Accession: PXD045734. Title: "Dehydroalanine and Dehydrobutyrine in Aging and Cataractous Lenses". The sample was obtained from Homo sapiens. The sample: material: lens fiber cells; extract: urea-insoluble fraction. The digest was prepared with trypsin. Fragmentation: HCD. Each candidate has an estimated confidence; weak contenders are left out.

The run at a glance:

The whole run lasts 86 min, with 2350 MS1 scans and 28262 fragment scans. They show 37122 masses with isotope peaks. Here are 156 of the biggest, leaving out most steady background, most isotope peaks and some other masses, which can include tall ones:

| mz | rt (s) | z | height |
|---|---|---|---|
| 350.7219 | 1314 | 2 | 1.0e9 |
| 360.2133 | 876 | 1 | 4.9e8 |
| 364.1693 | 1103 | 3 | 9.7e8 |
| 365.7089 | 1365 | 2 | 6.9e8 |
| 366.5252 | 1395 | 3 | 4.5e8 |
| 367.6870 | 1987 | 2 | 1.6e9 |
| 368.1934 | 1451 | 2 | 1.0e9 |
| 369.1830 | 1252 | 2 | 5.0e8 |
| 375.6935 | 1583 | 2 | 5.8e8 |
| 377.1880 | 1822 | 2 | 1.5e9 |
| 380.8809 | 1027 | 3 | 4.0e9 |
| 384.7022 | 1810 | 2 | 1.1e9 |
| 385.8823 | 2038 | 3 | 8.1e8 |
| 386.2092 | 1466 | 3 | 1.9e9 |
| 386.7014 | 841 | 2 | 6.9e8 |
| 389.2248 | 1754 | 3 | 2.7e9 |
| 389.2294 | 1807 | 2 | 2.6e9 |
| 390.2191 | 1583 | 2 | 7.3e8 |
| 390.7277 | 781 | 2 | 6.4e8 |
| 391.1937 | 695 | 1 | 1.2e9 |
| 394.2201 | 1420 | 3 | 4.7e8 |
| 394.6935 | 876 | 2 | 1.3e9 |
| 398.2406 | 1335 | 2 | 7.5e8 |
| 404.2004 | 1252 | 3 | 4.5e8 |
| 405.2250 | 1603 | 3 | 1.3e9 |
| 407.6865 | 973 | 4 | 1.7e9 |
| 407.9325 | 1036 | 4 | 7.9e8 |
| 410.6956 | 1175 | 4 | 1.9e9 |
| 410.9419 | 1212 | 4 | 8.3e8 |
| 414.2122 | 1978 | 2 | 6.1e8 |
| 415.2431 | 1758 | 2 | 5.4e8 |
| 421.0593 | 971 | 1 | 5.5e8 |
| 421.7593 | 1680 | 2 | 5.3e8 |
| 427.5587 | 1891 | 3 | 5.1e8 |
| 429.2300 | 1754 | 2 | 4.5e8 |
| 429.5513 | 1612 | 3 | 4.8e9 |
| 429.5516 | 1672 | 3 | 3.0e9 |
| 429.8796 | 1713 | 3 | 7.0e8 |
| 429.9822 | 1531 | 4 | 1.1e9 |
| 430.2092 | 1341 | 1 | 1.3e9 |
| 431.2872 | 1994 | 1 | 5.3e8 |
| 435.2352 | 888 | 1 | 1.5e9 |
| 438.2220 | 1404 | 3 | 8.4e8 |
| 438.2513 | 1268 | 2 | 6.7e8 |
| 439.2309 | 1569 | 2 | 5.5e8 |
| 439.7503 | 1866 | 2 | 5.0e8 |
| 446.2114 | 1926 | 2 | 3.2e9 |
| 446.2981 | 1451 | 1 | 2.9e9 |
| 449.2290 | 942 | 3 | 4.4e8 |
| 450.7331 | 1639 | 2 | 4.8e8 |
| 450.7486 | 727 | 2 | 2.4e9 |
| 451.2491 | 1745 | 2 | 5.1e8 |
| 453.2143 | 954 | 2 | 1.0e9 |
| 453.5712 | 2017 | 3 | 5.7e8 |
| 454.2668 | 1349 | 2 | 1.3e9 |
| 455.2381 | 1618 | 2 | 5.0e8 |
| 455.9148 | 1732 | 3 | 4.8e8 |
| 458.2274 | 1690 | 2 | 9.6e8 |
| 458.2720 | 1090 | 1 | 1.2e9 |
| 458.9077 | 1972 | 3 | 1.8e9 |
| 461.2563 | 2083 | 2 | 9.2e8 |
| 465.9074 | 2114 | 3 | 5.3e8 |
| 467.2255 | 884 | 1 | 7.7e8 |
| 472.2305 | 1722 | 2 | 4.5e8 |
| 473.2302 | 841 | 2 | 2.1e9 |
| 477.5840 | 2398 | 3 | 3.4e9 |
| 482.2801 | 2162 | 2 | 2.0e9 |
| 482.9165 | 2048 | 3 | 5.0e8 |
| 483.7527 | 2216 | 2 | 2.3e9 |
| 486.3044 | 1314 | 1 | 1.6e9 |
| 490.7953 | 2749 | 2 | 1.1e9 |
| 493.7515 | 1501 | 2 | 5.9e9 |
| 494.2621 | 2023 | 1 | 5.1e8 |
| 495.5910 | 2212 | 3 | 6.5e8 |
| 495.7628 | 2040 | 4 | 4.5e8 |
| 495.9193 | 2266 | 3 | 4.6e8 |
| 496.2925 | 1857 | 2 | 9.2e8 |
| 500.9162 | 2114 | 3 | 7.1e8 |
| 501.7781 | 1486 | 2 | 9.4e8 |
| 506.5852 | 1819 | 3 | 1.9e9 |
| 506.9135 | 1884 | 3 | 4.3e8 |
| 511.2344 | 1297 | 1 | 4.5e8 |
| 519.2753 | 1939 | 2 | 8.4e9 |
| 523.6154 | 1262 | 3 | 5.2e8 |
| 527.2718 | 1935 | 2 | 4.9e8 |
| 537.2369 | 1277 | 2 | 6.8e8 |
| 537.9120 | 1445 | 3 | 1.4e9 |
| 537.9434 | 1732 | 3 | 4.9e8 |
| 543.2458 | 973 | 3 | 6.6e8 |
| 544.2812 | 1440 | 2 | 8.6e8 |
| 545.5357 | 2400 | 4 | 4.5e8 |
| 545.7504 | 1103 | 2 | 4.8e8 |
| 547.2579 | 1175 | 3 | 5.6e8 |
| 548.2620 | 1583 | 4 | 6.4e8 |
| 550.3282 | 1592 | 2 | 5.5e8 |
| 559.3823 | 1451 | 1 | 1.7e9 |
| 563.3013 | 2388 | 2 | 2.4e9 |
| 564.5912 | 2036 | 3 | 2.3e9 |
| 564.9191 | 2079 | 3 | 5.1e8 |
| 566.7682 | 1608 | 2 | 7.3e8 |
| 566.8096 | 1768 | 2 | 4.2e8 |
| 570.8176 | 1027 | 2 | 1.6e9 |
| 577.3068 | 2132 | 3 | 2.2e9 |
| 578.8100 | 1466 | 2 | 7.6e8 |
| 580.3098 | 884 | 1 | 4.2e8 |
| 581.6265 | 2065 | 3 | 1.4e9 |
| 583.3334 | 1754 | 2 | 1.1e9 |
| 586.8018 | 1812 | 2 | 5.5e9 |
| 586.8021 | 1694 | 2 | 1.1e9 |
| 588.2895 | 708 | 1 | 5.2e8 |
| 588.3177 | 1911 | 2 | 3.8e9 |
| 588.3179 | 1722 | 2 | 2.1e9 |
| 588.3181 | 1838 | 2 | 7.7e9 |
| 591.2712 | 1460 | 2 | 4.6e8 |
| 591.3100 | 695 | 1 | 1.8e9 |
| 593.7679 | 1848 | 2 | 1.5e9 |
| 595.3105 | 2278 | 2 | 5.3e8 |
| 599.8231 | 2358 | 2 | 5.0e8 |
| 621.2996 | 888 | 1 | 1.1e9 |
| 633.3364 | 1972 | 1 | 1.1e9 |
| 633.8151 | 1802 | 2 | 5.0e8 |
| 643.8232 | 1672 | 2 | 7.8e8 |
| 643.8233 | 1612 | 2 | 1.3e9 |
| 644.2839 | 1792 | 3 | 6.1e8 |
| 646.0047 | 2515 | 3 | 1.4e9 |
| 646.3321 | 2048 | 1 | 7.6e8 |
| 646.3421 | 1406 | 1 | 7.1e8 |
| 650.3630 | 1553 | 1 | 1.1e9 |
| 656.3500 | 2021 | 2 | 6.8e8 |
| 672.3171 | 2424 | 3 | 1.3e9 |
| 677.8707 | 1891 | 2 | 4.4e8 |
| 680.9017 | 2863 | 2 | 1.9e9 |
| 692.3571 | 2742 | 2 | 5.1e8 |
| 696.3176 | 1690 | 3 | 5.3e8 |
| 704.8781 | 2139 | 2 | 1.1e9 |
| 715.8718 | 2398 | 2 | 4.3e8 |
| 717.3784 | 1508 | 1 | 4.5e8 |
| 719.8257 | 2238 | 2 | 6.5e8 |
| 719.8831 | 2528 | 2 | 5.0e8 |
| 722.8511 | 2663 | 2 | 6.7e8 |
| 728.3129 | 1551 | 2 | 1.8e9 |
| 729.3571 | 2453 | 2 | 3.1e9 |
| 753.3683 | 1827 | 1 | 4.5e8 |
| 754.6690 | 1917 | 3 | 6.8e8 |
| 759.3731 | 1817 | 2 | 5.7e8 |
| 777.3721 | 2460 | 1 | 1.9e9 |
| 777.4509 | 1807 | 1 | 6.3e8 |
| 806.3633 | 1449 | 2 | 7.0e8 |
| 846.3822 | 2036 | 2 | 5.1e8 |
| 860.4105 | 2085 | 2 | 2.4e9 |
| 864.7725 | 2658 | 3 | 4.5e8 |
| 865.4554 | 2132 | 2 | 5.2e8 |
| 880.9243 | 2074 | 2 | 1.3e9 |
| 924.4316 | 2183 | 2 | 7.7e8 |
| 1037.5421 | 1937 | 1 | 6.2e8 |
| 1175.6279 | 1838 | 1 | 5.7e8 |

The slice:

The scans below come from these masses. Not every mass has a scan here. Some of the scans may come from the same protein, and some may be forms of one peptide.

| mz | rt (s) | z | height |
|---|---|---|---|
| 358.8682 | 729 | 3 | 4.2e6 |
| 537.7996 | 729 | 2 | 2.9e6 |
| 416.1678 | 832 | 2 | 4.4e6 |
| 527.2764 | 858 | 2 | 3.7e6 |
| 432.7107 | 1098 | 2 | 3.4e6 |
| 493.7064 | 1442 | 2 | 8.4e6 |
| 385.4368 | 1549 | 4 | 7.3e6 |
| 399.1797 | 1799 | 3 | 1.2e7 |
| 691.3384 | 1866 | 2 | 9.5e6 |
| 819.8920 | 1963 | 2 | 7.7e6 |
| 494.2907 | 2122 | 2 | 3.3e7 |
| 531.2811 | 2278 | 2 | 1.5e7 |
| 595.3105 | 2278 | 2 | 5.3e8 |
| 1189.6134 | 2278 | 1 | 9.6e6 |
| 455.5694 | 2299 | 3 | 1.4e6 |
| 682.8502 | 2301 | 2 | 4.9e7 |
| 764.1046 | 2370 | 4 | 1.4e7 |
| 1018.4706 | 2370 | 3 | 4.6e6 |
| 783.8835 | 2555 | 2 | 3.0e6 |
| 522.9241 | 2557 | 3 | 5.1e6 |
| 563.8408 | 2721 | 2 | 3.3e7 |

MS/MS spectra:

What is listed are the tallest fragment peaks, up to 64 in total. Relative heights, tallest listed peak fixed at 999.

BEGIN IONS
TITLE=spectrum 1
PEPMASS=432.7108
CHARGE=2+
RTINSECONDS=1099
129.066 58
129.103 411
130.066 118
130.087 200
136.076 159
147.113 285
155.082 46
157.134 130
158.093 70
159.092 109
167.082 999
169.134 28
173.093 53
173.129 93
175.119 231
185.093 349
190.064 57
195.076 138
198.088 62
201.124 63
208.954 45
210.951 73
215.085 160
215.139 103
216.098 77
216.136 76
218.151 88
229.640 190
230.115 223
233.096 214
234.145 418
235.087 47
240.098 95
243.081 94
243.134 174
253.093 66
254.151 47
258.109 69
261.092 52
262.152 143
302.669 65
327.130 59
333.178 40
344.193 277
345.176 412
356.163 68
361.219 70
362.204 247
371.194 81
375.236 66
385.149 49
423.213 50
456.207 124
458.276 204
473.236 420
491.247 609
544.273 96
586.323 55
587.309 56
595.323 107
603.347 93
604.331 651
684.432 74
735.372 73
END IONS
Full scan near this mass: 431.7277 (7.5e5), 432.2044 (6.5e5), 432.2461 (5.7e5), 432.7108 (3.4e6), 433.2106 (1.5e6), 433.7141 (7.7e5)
Leading candidate: EMLQ[+0.9840]QSK (prob. 0.99)
Annotation:
mz,ion
147.113,y1
234.145,y2
362.204,y3
491.247,y4
604.331,y5
302.669,y5++
735.372,y6
261.092,b2
129.103,y1-H2O
130.087,y1-NH3
216.136,y2-H2O
344.193,y3-H2O
345.176,y3-NH3
473.236,y4-H2O
586.323,y5-H2O
587.309,y5-NH3
243.081,b2-H2O
356.163,b3-H2O
233.096,a2
198.088,QS-H2O internal
215.139,LQ[+0.9840]-CO internal
216.098,QS internal
230.115,Q[+0.9840]Q-CO internal
243.134,LQ[+0.9840] internal
258.109,Q[+0.9840]Q internal
371.194,LQ[+0.9840]Q internal

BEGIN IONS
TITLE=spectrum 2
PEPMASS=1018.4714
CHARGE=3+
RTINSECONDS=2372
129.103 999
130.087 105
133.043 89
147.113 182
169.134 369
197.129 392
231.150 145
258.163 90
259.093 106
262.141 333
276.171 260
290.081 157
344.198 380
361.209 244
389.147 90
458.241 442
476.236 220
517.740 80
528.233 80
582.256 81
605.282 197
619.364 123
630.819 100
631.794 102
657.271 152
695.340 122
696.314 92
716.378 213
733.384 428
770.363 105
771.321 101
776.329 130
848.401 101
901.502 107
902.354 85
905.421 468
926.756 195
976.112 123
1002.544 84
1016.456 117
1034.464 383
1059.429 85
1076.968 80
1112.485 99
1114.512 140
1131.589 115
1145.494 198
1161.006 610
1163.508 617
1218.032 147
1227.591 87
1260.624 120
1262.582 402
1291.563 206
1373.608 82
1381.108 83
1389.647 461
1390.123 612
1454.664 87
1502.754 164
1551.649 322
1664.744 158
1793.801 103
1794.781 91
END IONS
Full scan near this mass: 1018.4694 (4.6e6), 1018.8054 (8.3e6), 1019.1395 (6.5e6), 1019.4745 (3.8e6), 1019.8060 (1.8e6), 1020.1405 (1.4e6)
Leading candidate: KFPVFNPATEEELC[+57.0215]Q[+0.9840]VEEGDKEDVDK (prob. 0.99)
Annotation:
mz,ion
147.113,y1
262.141,y2
361.209,y3
476.236,y4
605.282,y5
733.384,y6
848.401,y7
905.421,y8
1034.464,y9
517.740,y9++
1163.508,y10
582.256,y10++
1262.582,y11
631.794,y11++
696.314,y12++
1551.649,y13
776.329,y13++
1664.744,y14
1793.801,y15
1076.968,y18++
1112.485,y19++
1218.032,y21++
1291.563,y22++
926.756,y24+++
276.171,b2
619.364,b5
901.502,b8
1002.544,b9
1131.589,b10
1260.624,b11
630.819,b11++
695.340,b12++
1502.754,b13
1161.006,b20++
129.103,y1-H2O
130.087,y1-NH3
1016.456,y9-H2O
1145.494,y10-H2O
1373.608,y12-H2O
1381.108,y24-NH3++
1454.664,y25-NH3++
258.163,b2-H2O
716.378,b6-NH3
169.134,PV-CO internal
197.129,PV internal
259.093,EE internal
290.081,C[+57.0215]Q[+0.9840] internal
344.198,FPV internal
389.147,C[+57.0215]Q[+0.9840]V internal
458.241,PVFN internal
528.233,PATEE internal
657.271,PATEEE internal
133.043,Imm-C(cam)

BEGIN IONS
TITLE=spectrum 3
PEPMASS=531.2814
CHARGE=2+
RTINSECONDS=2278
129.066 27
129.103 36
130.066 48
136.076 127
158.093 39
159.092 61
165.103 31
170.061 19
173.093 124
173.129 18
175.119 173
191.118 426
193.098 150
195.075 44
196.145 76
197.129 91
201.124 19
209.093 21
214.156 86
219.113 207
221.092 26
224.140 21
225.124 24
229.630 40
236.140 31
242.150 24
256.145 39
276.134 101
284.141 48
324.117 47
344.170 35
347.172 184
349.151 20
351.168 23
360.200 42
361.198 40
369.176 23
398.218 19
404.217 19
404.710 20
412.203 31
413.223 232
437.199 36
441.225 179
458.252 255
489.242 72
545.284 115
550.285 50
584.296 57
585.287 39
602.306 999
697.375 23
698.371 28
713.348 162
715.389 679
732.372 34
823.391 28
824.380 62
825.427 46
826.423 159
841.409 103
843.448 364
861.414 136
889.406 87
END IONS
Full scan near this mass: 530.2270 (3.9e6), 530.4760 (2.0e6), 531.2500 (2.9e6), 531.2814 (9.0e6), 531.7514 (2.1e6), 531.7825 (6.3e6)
Leading candidate: AFQIGSPWR (prob. 0.95)
Annotation:
mz,ion
175.119,y1
361.198,y2
458.252,y3
545.284,y4
602.306,y5
715.389,y6
843.448,y7
219.113,b2
347.172,b3
158.093,y1-NH3
344.170,y2-NH3
441.225,y3-NH3
584.296,y5-H2O
697.375,y6-H2O
826.423,y7-NH3
413.223,y7-H2O++
191.118,a2
214.156,QI-CO internal
242.150,QI internal
256.145,PW-CO internal
276.134,FQ internal
284.141,PW internal
159.092,Imm-W

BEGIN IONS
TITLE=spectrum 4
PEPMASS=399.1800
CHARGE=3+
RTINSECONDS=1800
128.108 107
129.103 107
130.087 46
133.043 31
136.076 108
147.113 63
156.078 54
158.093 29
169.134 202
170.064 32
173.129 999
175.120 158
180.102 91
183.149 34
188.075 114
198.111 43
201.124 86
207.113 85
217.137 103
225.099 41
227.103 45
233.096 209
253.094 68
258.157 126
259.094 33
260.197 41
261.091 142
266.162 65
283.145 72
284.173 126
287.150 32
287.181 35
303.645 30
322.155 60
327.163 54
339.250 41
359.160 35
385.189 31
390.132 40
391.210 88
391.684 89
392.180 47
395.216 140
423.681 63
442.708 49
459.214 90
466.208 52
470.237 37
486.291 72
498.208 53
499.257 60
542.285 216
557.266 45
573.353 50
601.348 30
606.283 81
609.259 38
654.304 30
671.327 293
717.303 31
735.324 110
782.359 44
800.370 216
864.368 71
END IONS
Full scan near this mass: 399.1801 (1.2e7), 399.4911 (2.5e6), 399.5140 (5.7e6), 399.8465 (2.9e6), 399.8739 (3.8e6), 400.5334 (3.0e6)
Leading candidate: unidentified

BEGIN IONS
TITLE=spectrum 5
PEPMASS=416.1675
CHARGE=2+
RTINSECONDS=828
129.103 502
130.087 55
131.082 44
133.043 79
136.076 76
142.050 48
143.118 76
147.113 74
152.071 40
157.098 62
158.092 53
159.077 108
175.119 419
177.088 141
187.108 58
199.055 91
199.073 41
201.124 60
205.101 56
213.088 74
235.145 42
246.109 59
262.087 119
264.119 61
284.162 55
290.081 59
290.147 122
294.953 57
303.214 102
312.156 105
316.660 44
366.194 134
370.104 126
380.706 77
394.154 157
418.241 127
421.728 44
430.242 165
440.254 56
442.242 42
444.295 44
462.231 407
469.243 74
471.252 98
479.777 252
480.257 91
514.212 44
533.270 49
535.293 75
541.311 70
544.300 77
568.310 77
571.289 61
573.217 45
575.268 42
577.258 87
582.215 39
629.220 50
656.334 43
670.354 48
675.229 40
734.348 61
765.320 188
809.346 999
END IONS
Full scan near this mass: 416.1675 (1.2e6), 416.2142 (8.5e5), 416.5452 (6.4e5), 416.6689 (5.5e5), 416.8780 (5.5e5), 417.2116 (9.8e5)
Leading candidate: no peptide assigned

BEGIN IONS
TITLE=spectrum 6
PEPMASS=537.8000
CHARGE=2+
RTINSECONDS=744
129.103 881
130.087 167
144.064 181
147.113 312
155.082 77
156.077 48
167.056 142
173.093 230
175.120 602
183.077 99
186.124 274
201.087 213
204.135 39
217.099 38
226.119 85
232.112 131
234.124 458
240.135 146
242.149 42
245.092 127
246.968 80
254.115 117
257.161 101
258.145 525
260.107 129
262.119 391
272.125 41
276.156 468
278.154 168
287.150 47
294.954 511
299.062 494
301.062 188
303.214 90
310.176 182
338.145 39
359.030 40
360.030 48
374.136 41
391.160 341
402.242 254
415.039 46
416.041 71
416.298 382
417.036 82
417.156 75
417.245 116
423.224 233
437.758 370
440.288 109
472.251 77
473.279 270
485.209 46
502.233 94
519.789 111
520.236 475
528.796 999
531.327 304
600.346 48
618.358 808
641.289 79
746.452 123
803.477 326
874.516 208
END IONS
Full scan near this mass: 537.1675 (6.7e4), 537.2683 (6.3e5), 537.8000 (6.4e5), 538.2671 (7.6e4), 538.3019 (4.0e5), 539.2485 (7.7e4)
Leading candidate: EAAGKSN[+0.9840]LKR (prob. 0.99)
Annotation:
mz,ion
175.120,y1
303.214,y2
416.298,y3
531.327,y4
618.358,y5
746.452,y6
803.477,y7
402.242,y7++
874.516,y8
437.758,y8++
473.279,y9++
201.087,b2
272.125,b3
600.346,y5-H2O
183.077,b2-H2O
254.115,b3-H2O
641.289,b7-H2O
173.093,a2
528.796,precursor-H2O++
257.161,AGK internal

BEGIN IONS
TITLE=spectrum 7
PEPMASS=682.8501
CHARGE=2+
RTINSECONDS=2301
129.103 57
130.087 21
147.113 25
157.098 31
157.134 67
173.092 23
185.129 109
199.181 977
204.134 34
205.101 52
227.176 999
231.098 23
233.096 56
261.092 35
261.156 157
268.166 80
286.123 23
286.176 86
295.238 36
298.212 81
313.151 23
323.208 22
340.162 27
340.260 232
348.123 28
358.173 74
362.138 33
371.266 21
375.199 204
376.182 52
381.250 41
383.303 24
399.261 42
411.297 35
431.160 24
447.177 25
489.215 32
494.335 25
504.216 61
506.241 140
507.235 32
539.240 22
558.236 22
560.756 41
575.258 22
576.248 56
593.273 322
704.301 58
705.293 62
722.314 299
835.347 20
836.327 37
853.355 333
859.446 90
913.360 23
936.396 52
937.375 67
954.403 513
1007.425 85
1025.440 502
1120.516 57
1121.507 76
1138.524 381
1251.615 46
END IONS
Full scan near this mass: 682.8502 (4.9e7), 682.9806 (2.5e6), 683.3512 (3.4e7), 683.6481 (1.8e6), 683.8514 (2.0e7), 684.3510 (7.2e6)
Leading candidate: LLLATMESMNGGK (prob. 0.99)
Annotation:
mz,ion
147.113,y1
204.134,y2
261.156,y3
375.199,y4
506.241,y5
593.273,y6
722.314,y7
853.355,y8
954.403,y9
1025.440,y10
1138.524,y11
1251.615,y12
227.176,b2
340.260,b3
411.297,b4
129.103,y1-H2O
130.087,y1-NH3
358.173,y4-NH3
489.215,y5-NH3
575.258,y6-H2O
576.248,y6-NH3
704.301,y7-H2O
705.293,y7-NH3
835.347,y8-H2O
836.327,y8-NH3
936.396,y9-H2O
937.375,y9-NH3
1007.425,y10-H2O
504.216,y10-H2O++
1120.516,y11-H2O
1121.507,y11-NH3
560.756,y11-H2O++
494.335,b5-H2O
199.181,a2
383.303,a4
157.134,LA-CO internal
173.092,AT internal
185.129,LA internal
205.101,TM-CO internal
233.096,TM internal
261.092,ME internal
268.166,LAT-H2O internal
286.176,LAT internal
298.212,LLA internal
348.123,MES internal
362.138,TME internal
399.261,LLAT internal

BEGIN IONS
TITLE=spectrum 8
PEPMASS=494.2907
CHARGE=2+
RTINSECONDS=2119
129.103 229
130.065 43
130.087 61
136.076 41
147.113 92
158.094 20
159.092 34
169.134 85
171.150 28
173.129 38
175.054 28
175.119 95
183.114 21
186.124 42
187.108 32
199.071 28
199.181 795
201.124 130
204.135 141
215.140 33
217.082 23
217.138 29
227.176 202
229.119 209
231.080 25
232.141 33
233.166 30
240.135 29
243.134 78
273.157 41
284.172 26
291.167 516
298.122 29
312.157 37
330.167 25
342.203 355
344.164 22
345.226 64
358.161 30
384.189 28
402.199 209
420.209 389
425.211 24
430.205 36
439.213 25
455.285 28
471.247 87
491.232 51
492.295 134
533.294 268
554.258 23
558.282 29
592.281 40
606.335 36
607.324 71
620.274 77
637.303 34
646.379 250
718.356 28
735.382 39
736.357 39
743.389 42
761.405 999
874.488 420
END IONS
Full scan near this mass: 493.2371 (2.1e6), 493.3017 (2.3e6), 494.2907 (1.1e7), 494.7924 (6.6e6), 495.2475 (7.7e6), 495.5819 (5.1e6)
Leading candidate: ILDLIESGK (prob. 0.99)
Annotation:
mz,ion
147.113,y1
204.135,y2
291.167,y3
420.209,y4
533.294,y5
646.379,y6
761.405,y7
874.488,y8
227.176,b2
342.203,b3
455.285,b4
129.103,y1-H2O
130.087,y1-NH3
186.124,y2-H2O
187.108,y2-NH3
273.157,y3-H2O
402.199,y4-H2O
743.389,y7-H2O
199.181,a2
199.071,ES-H2O internal
201.124,LD-CO internal
215.140,IE-CO internal
217.082,ES internal
229.119,LD internal
243.134,IE internal
312.157,IES-H2O internal
330.167,IES internal
471.247,DLIE internal

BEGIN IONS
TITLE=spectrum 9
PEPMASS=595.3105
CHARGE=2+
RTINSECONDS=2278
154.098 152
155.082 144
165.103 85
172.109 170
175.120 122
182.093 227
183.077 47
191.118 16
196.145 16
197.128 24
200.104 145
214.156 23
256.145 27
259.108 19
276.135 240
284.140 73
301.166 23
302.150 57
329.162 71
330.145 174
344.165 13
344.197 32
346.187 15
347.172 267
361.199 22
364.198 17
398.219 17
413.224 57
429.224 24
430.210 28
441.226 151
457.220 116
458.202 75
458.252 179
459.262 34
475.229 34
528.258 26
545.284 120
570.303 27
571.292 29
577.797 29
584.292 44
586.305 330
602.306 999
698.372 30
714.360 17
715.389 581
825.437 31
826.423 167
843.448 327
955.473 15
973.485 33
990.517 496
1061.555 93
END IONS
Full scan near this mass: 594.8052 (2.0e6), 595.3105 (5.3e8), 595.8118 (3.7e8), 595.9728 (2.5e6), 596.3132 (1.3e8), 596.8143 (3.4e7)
Against scan 3, the neutral mass is about 128.06 Da heavier. The two peak together, so the shorter may have broken off the longer in the ion source. Shared peaks include scan 3's y1, y2, y3, y4, y5, y6 and y7. Shifted by that mass: scan 3's b2 to 347.172 (b3 here), b3 to 475.229 (b4 here).
Leading candidate: QAFQIGSPWR (prob. 0.99)
Annotation:
mz,ion
175.120,y1
361.199,y2
458.252,y3
545.284,y4
602.306,y5
715.389,y6
843.448,y7
990.517,y8
1061.555,y9
200.104,b2
347.172,b3
475.229,b4
441.226,y3-NH3
528.258,y4-NH3
584.292,y5-H2O
825.437,y7-H2O
826.423,y7-NH3
413.224,y7-H2O++
973.485,y8-NH3
182.093,b2-H2O
183.077,b2-NH3
329.162,b3-H2O
330.145,b3-NH3
457.220,b4-H2O
458.202,b4-NH3
570.303,b5-H2O
571.292,b5-NH3
714.360,b7-H2O
172.109,a2
586.305,precursor-H2O++
256.145,PW-CO internal
276.135,FQ internal
284.140,PW internal

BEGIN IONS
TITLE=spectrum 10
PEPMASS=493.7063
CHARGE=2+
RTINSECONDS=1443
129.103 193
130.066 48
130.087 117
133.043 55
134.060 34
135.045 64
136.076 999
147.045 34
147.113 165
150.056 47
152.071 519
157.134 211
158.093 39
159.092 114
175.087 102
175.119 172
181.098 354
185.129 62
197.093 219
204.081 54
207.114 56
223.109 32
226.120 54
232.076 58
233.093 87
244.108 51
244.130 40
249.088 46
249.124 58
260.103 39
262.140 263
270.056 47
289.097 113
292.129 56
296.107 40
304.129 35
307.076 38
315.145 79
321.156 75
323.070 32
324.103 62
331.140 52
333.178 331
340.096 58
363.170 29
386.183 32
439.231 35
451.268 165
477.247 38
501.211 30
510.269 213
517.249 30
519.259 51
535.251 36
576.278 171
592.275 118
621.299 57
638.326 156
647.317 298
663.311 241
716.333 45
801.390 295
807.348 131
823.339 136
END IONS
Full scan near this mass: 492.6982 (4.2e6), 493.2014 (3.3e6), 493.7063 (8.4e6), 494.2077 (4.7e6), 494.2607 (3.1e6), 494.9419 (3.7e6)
Leading candidate: YC[+57.0215]AGW[+15.9949]ADK (prob. 0.65)
Annotation:
mz,ion
147.113,y1
262.140,y2
333.178,y3
535.251,y4
592.275,y5
663.311,y6
823.339,y7
324.103,b2
129.103,y1-H2O
130.087,y1-NH3
244.130,y2-H2O
296.107,a2
289.097,C[+57.0215]AG internal
331.140,AGW[+15.9949] internal
133.043,Imm-C(cam)
136.076,Imm-Y
159.092,Imm-W

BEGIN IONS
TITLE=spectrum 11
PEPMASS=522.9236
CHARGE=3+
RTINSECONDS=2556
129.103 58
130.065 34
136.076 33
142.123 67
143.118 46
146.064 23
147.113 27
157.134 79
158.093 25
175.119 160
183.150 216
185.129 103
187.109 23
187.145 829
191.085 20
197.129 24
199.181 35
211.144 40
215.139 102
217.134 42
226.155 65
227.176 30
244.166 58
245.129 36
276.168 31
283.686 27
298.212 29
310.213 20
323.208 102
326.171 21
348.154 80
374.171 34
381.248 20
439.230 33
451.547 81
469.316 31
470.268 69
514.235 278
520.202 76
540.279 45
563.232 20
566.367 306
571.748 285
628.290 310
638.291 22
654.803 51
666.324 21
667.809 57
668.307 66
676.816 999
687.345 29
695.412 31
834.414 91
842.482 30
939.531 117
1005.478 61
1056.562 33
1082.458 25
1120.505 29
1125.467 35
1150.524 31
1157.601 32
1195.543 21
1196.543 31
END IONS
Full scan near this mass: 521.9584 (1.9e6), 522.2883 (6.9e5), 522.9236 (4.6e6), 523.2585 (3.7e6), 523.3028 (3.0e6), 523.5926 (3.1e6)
Leading candidate: TIPIDGNFFTYTR with a sodium ion in place of a proton (+21.982 Da) (unlocalised) (prob. 0.90)
Annotation:
mz,ion
175.119,y1
276.168,y2
439.230,y3
540.279,y4
687.345,y5
834.414,y6
1005.478,y8
571.748,y9++
628.290,y10++
676.816,y11++
451.547,y11+++
215.139,b2
158.093,y1-NH3
1125.467,y9-NH3
563.232,y9-NH3++
667.809,y11-H2O++
668.307,y11-NH3++
197.129,b2-H2O
187.145,a2
183.150,IP-CO internal
211.144,IP internal
348.154,PID[+21.9819] internal
136.076,Imm-Y

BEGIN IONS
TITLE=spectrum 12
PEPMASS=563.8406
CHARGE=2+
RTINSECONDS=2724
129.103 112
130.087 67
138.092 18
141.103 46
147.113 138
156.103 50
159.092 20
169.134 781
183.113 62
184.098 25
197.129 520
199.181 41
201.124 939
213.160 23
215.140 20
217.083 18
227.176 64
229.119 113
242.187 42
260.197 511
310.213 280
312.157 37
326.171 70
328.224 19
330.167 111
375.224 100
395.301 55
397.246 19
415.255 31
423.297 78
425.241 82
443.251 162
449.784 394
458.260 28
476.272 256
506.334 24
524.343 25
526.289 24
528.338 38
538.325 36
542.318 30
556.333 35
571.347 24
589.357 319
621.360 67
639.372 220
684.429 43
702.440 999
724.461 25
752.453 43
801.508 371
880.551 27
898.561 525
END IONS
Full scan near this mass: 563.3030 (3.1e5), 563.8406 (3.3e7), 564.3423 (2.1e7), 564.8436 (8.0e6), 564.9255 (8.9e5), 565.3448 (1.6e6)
Leading candidate: DLPVLLTDLK (prob. 0.99)
Annotation:
mz,ion
147.113,y1
260.197,y2
375.224,y3
476.272,y4
589.357,y5
702.440,y6
801.508,y7
898.561,y8
449.784,y8++
229.119,b2
326.171,b3
425.241,b4
538.325,b5
752.453,b7
129.103,y1-H2O
130.087,y1-NH3
242.187,y2-H2O
458.260,y4-H2O
571.347,y5-H2O
684.429,y6-H2O
880.551,y8-H2O
201.124,a2
397.246,a4
724.461,a7
169.134,PV-CO internal
197.129,PV internal
199.181,LL-CO internal
213.160,VL internal
215.140,LT internal
217.083,TD internal
227.176,LL internal
310.213,LPV internal
312.157,LTD-H2O internal
328.224,LLT internal
330.167,LTD internal
423.297,LPVL internal
443.251,LLTD internal
524.343,PVLLT internal
639.372,PVLLTD internal

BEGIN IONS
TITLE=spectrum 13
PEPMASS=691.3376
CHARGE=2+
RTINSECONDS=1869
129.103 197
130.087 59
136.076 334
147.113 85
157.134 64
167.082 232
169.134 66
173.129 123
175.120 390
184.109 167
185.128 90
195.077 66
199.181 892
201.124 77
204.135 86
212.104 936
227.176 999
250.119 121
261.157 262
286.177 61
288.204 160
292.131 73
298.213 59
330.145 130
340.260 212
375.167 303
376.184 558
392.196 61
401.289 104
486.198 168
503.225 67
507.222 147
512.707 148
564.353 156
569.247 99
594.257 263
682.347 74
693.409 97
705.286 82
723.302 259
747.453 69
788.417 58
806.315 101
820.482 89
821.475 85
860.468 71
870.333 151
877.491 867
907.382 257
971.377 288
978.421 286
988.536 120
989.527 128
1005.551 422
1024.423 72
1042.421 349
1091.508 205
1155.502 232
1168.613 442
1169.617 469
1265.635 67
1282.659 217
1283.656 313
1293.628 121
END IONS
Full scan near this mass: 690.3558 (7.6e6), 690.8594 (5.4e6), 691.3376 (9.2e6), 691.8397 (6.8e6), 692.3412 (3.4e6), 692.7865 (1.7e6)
Compared with scan 7, this peptide measures about 16.97 Da heavier. Shared peaks include scan 7's b2, b3, y1, y2 and y3. Moved by the same mass: that scan's y8 to 870.333, y9 to 971.377, y10 to 1042.421, y11 to 1155.502.
Leading candidate: LLLATM[+15.9949]ESMN[+0.9840]GGK (prob. 0.99)
Annotation:
mz,ion
147.113,y1
204.135,y2
261.157,y3
376.184,y4
507.222,y5
594.257,y6
723.302,y7
870.333,y8
971.377,y9
486.198,y9++
1042.421,y10
1155.502,y11
227.176,b2
340.260,b3
788.417,b7
129.103,y1-H2O
130.087,y1-NH3
705.286,y7-H2O
907.382,y9-CH4SO
978.421,y10-CH4SO
1024.423,y10-H2O
512.707,y10-H2O++
1091.508,y11-CH4SO
569.247,y11-H2O++
199.181,a2
286.177,LAT internal
298.213,LLA internal

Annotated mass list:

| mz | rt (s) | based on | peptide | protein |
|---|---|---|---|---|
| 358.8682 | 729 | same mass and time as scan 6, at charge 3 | EAAGKSN[+0.9840]LKR | ALDH1A1 |
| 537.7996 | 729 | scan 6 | EAAGKSN[+0.9840]LKR | ALDH1A1 |
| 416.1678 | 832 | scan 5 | not assigned | - |
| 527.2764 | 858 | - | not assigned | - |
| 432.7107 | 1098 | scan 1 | EMLQ[+0.9840]QSK | HSP90AA1 (or a close relative) |
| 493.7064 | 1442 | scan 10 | YC[+57.0215]AGW[+15.9949]ADK (uncertain) | ALDH1A1, if the peptide is right |
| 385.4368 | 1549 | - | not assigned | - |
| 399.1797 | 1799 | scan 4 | not assigned | - |
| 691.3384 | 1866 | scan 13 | LLLATM[+15.9949]ESMN[+0.9840]GGK | ALDH1A1 |
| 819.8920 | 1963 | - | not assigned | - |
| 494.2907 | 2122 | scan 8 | ILDLIESGK | ALDH1A1 |
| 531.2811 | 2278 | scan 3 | AFQIGSPWR | ALDH1A1 (or a close relative) |
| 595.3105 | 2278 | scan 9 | QAFQIGSPWR | ALDH1A1 |
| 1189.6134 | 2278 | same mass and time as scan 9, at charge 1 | QAFQIGSPWR | ALDH1A1 |
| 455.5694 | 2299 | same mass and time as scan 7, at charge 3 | LLLATMESMNGGK | ALDH1A1 |
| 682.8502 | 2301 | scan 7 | LLLATMESMNGGK | ALDH1A1 |
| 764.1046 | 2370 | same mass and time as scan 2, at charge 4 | KFPVFNPATEEELC[+57.0215]Q[+0.9840]VEEGDKEDVDK | ALDH1A1 |
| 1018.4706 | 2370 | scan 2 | KFPVFNPATEEELC[+57.0215]Q[+0.9840]VEEGDKEDVDK | ALDH1A1 |
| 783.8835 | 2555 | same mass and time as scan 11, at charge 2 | TIPIDGNFFTYTR + a sodium ion in place of a proton (+21.982 Da) (site open) | ALDH1A1 |
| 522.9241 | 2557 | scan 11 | TIPIDGNFFTYTR plus a sodium ion in place of a proton (+21.982 Da), site not determined | ALDH1A1 |
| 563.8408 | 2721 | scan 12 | DLPVLLTDLK | ALDH1A1 |

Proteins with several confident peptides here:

- Scans 2, 3, 6, 7, 8, 9, 11, 12 and 13: 8 peptides of Aldehyde dehydrogenase 1A1 (ALDH1A1, P00352). These scans cover residues 8-17, 37-62, 69-78, 101-113, 144-156, 256-265 and 354-362 of its 501 residues. 1 of the peptides could also come from a close relative. Scan 10 may belong here too.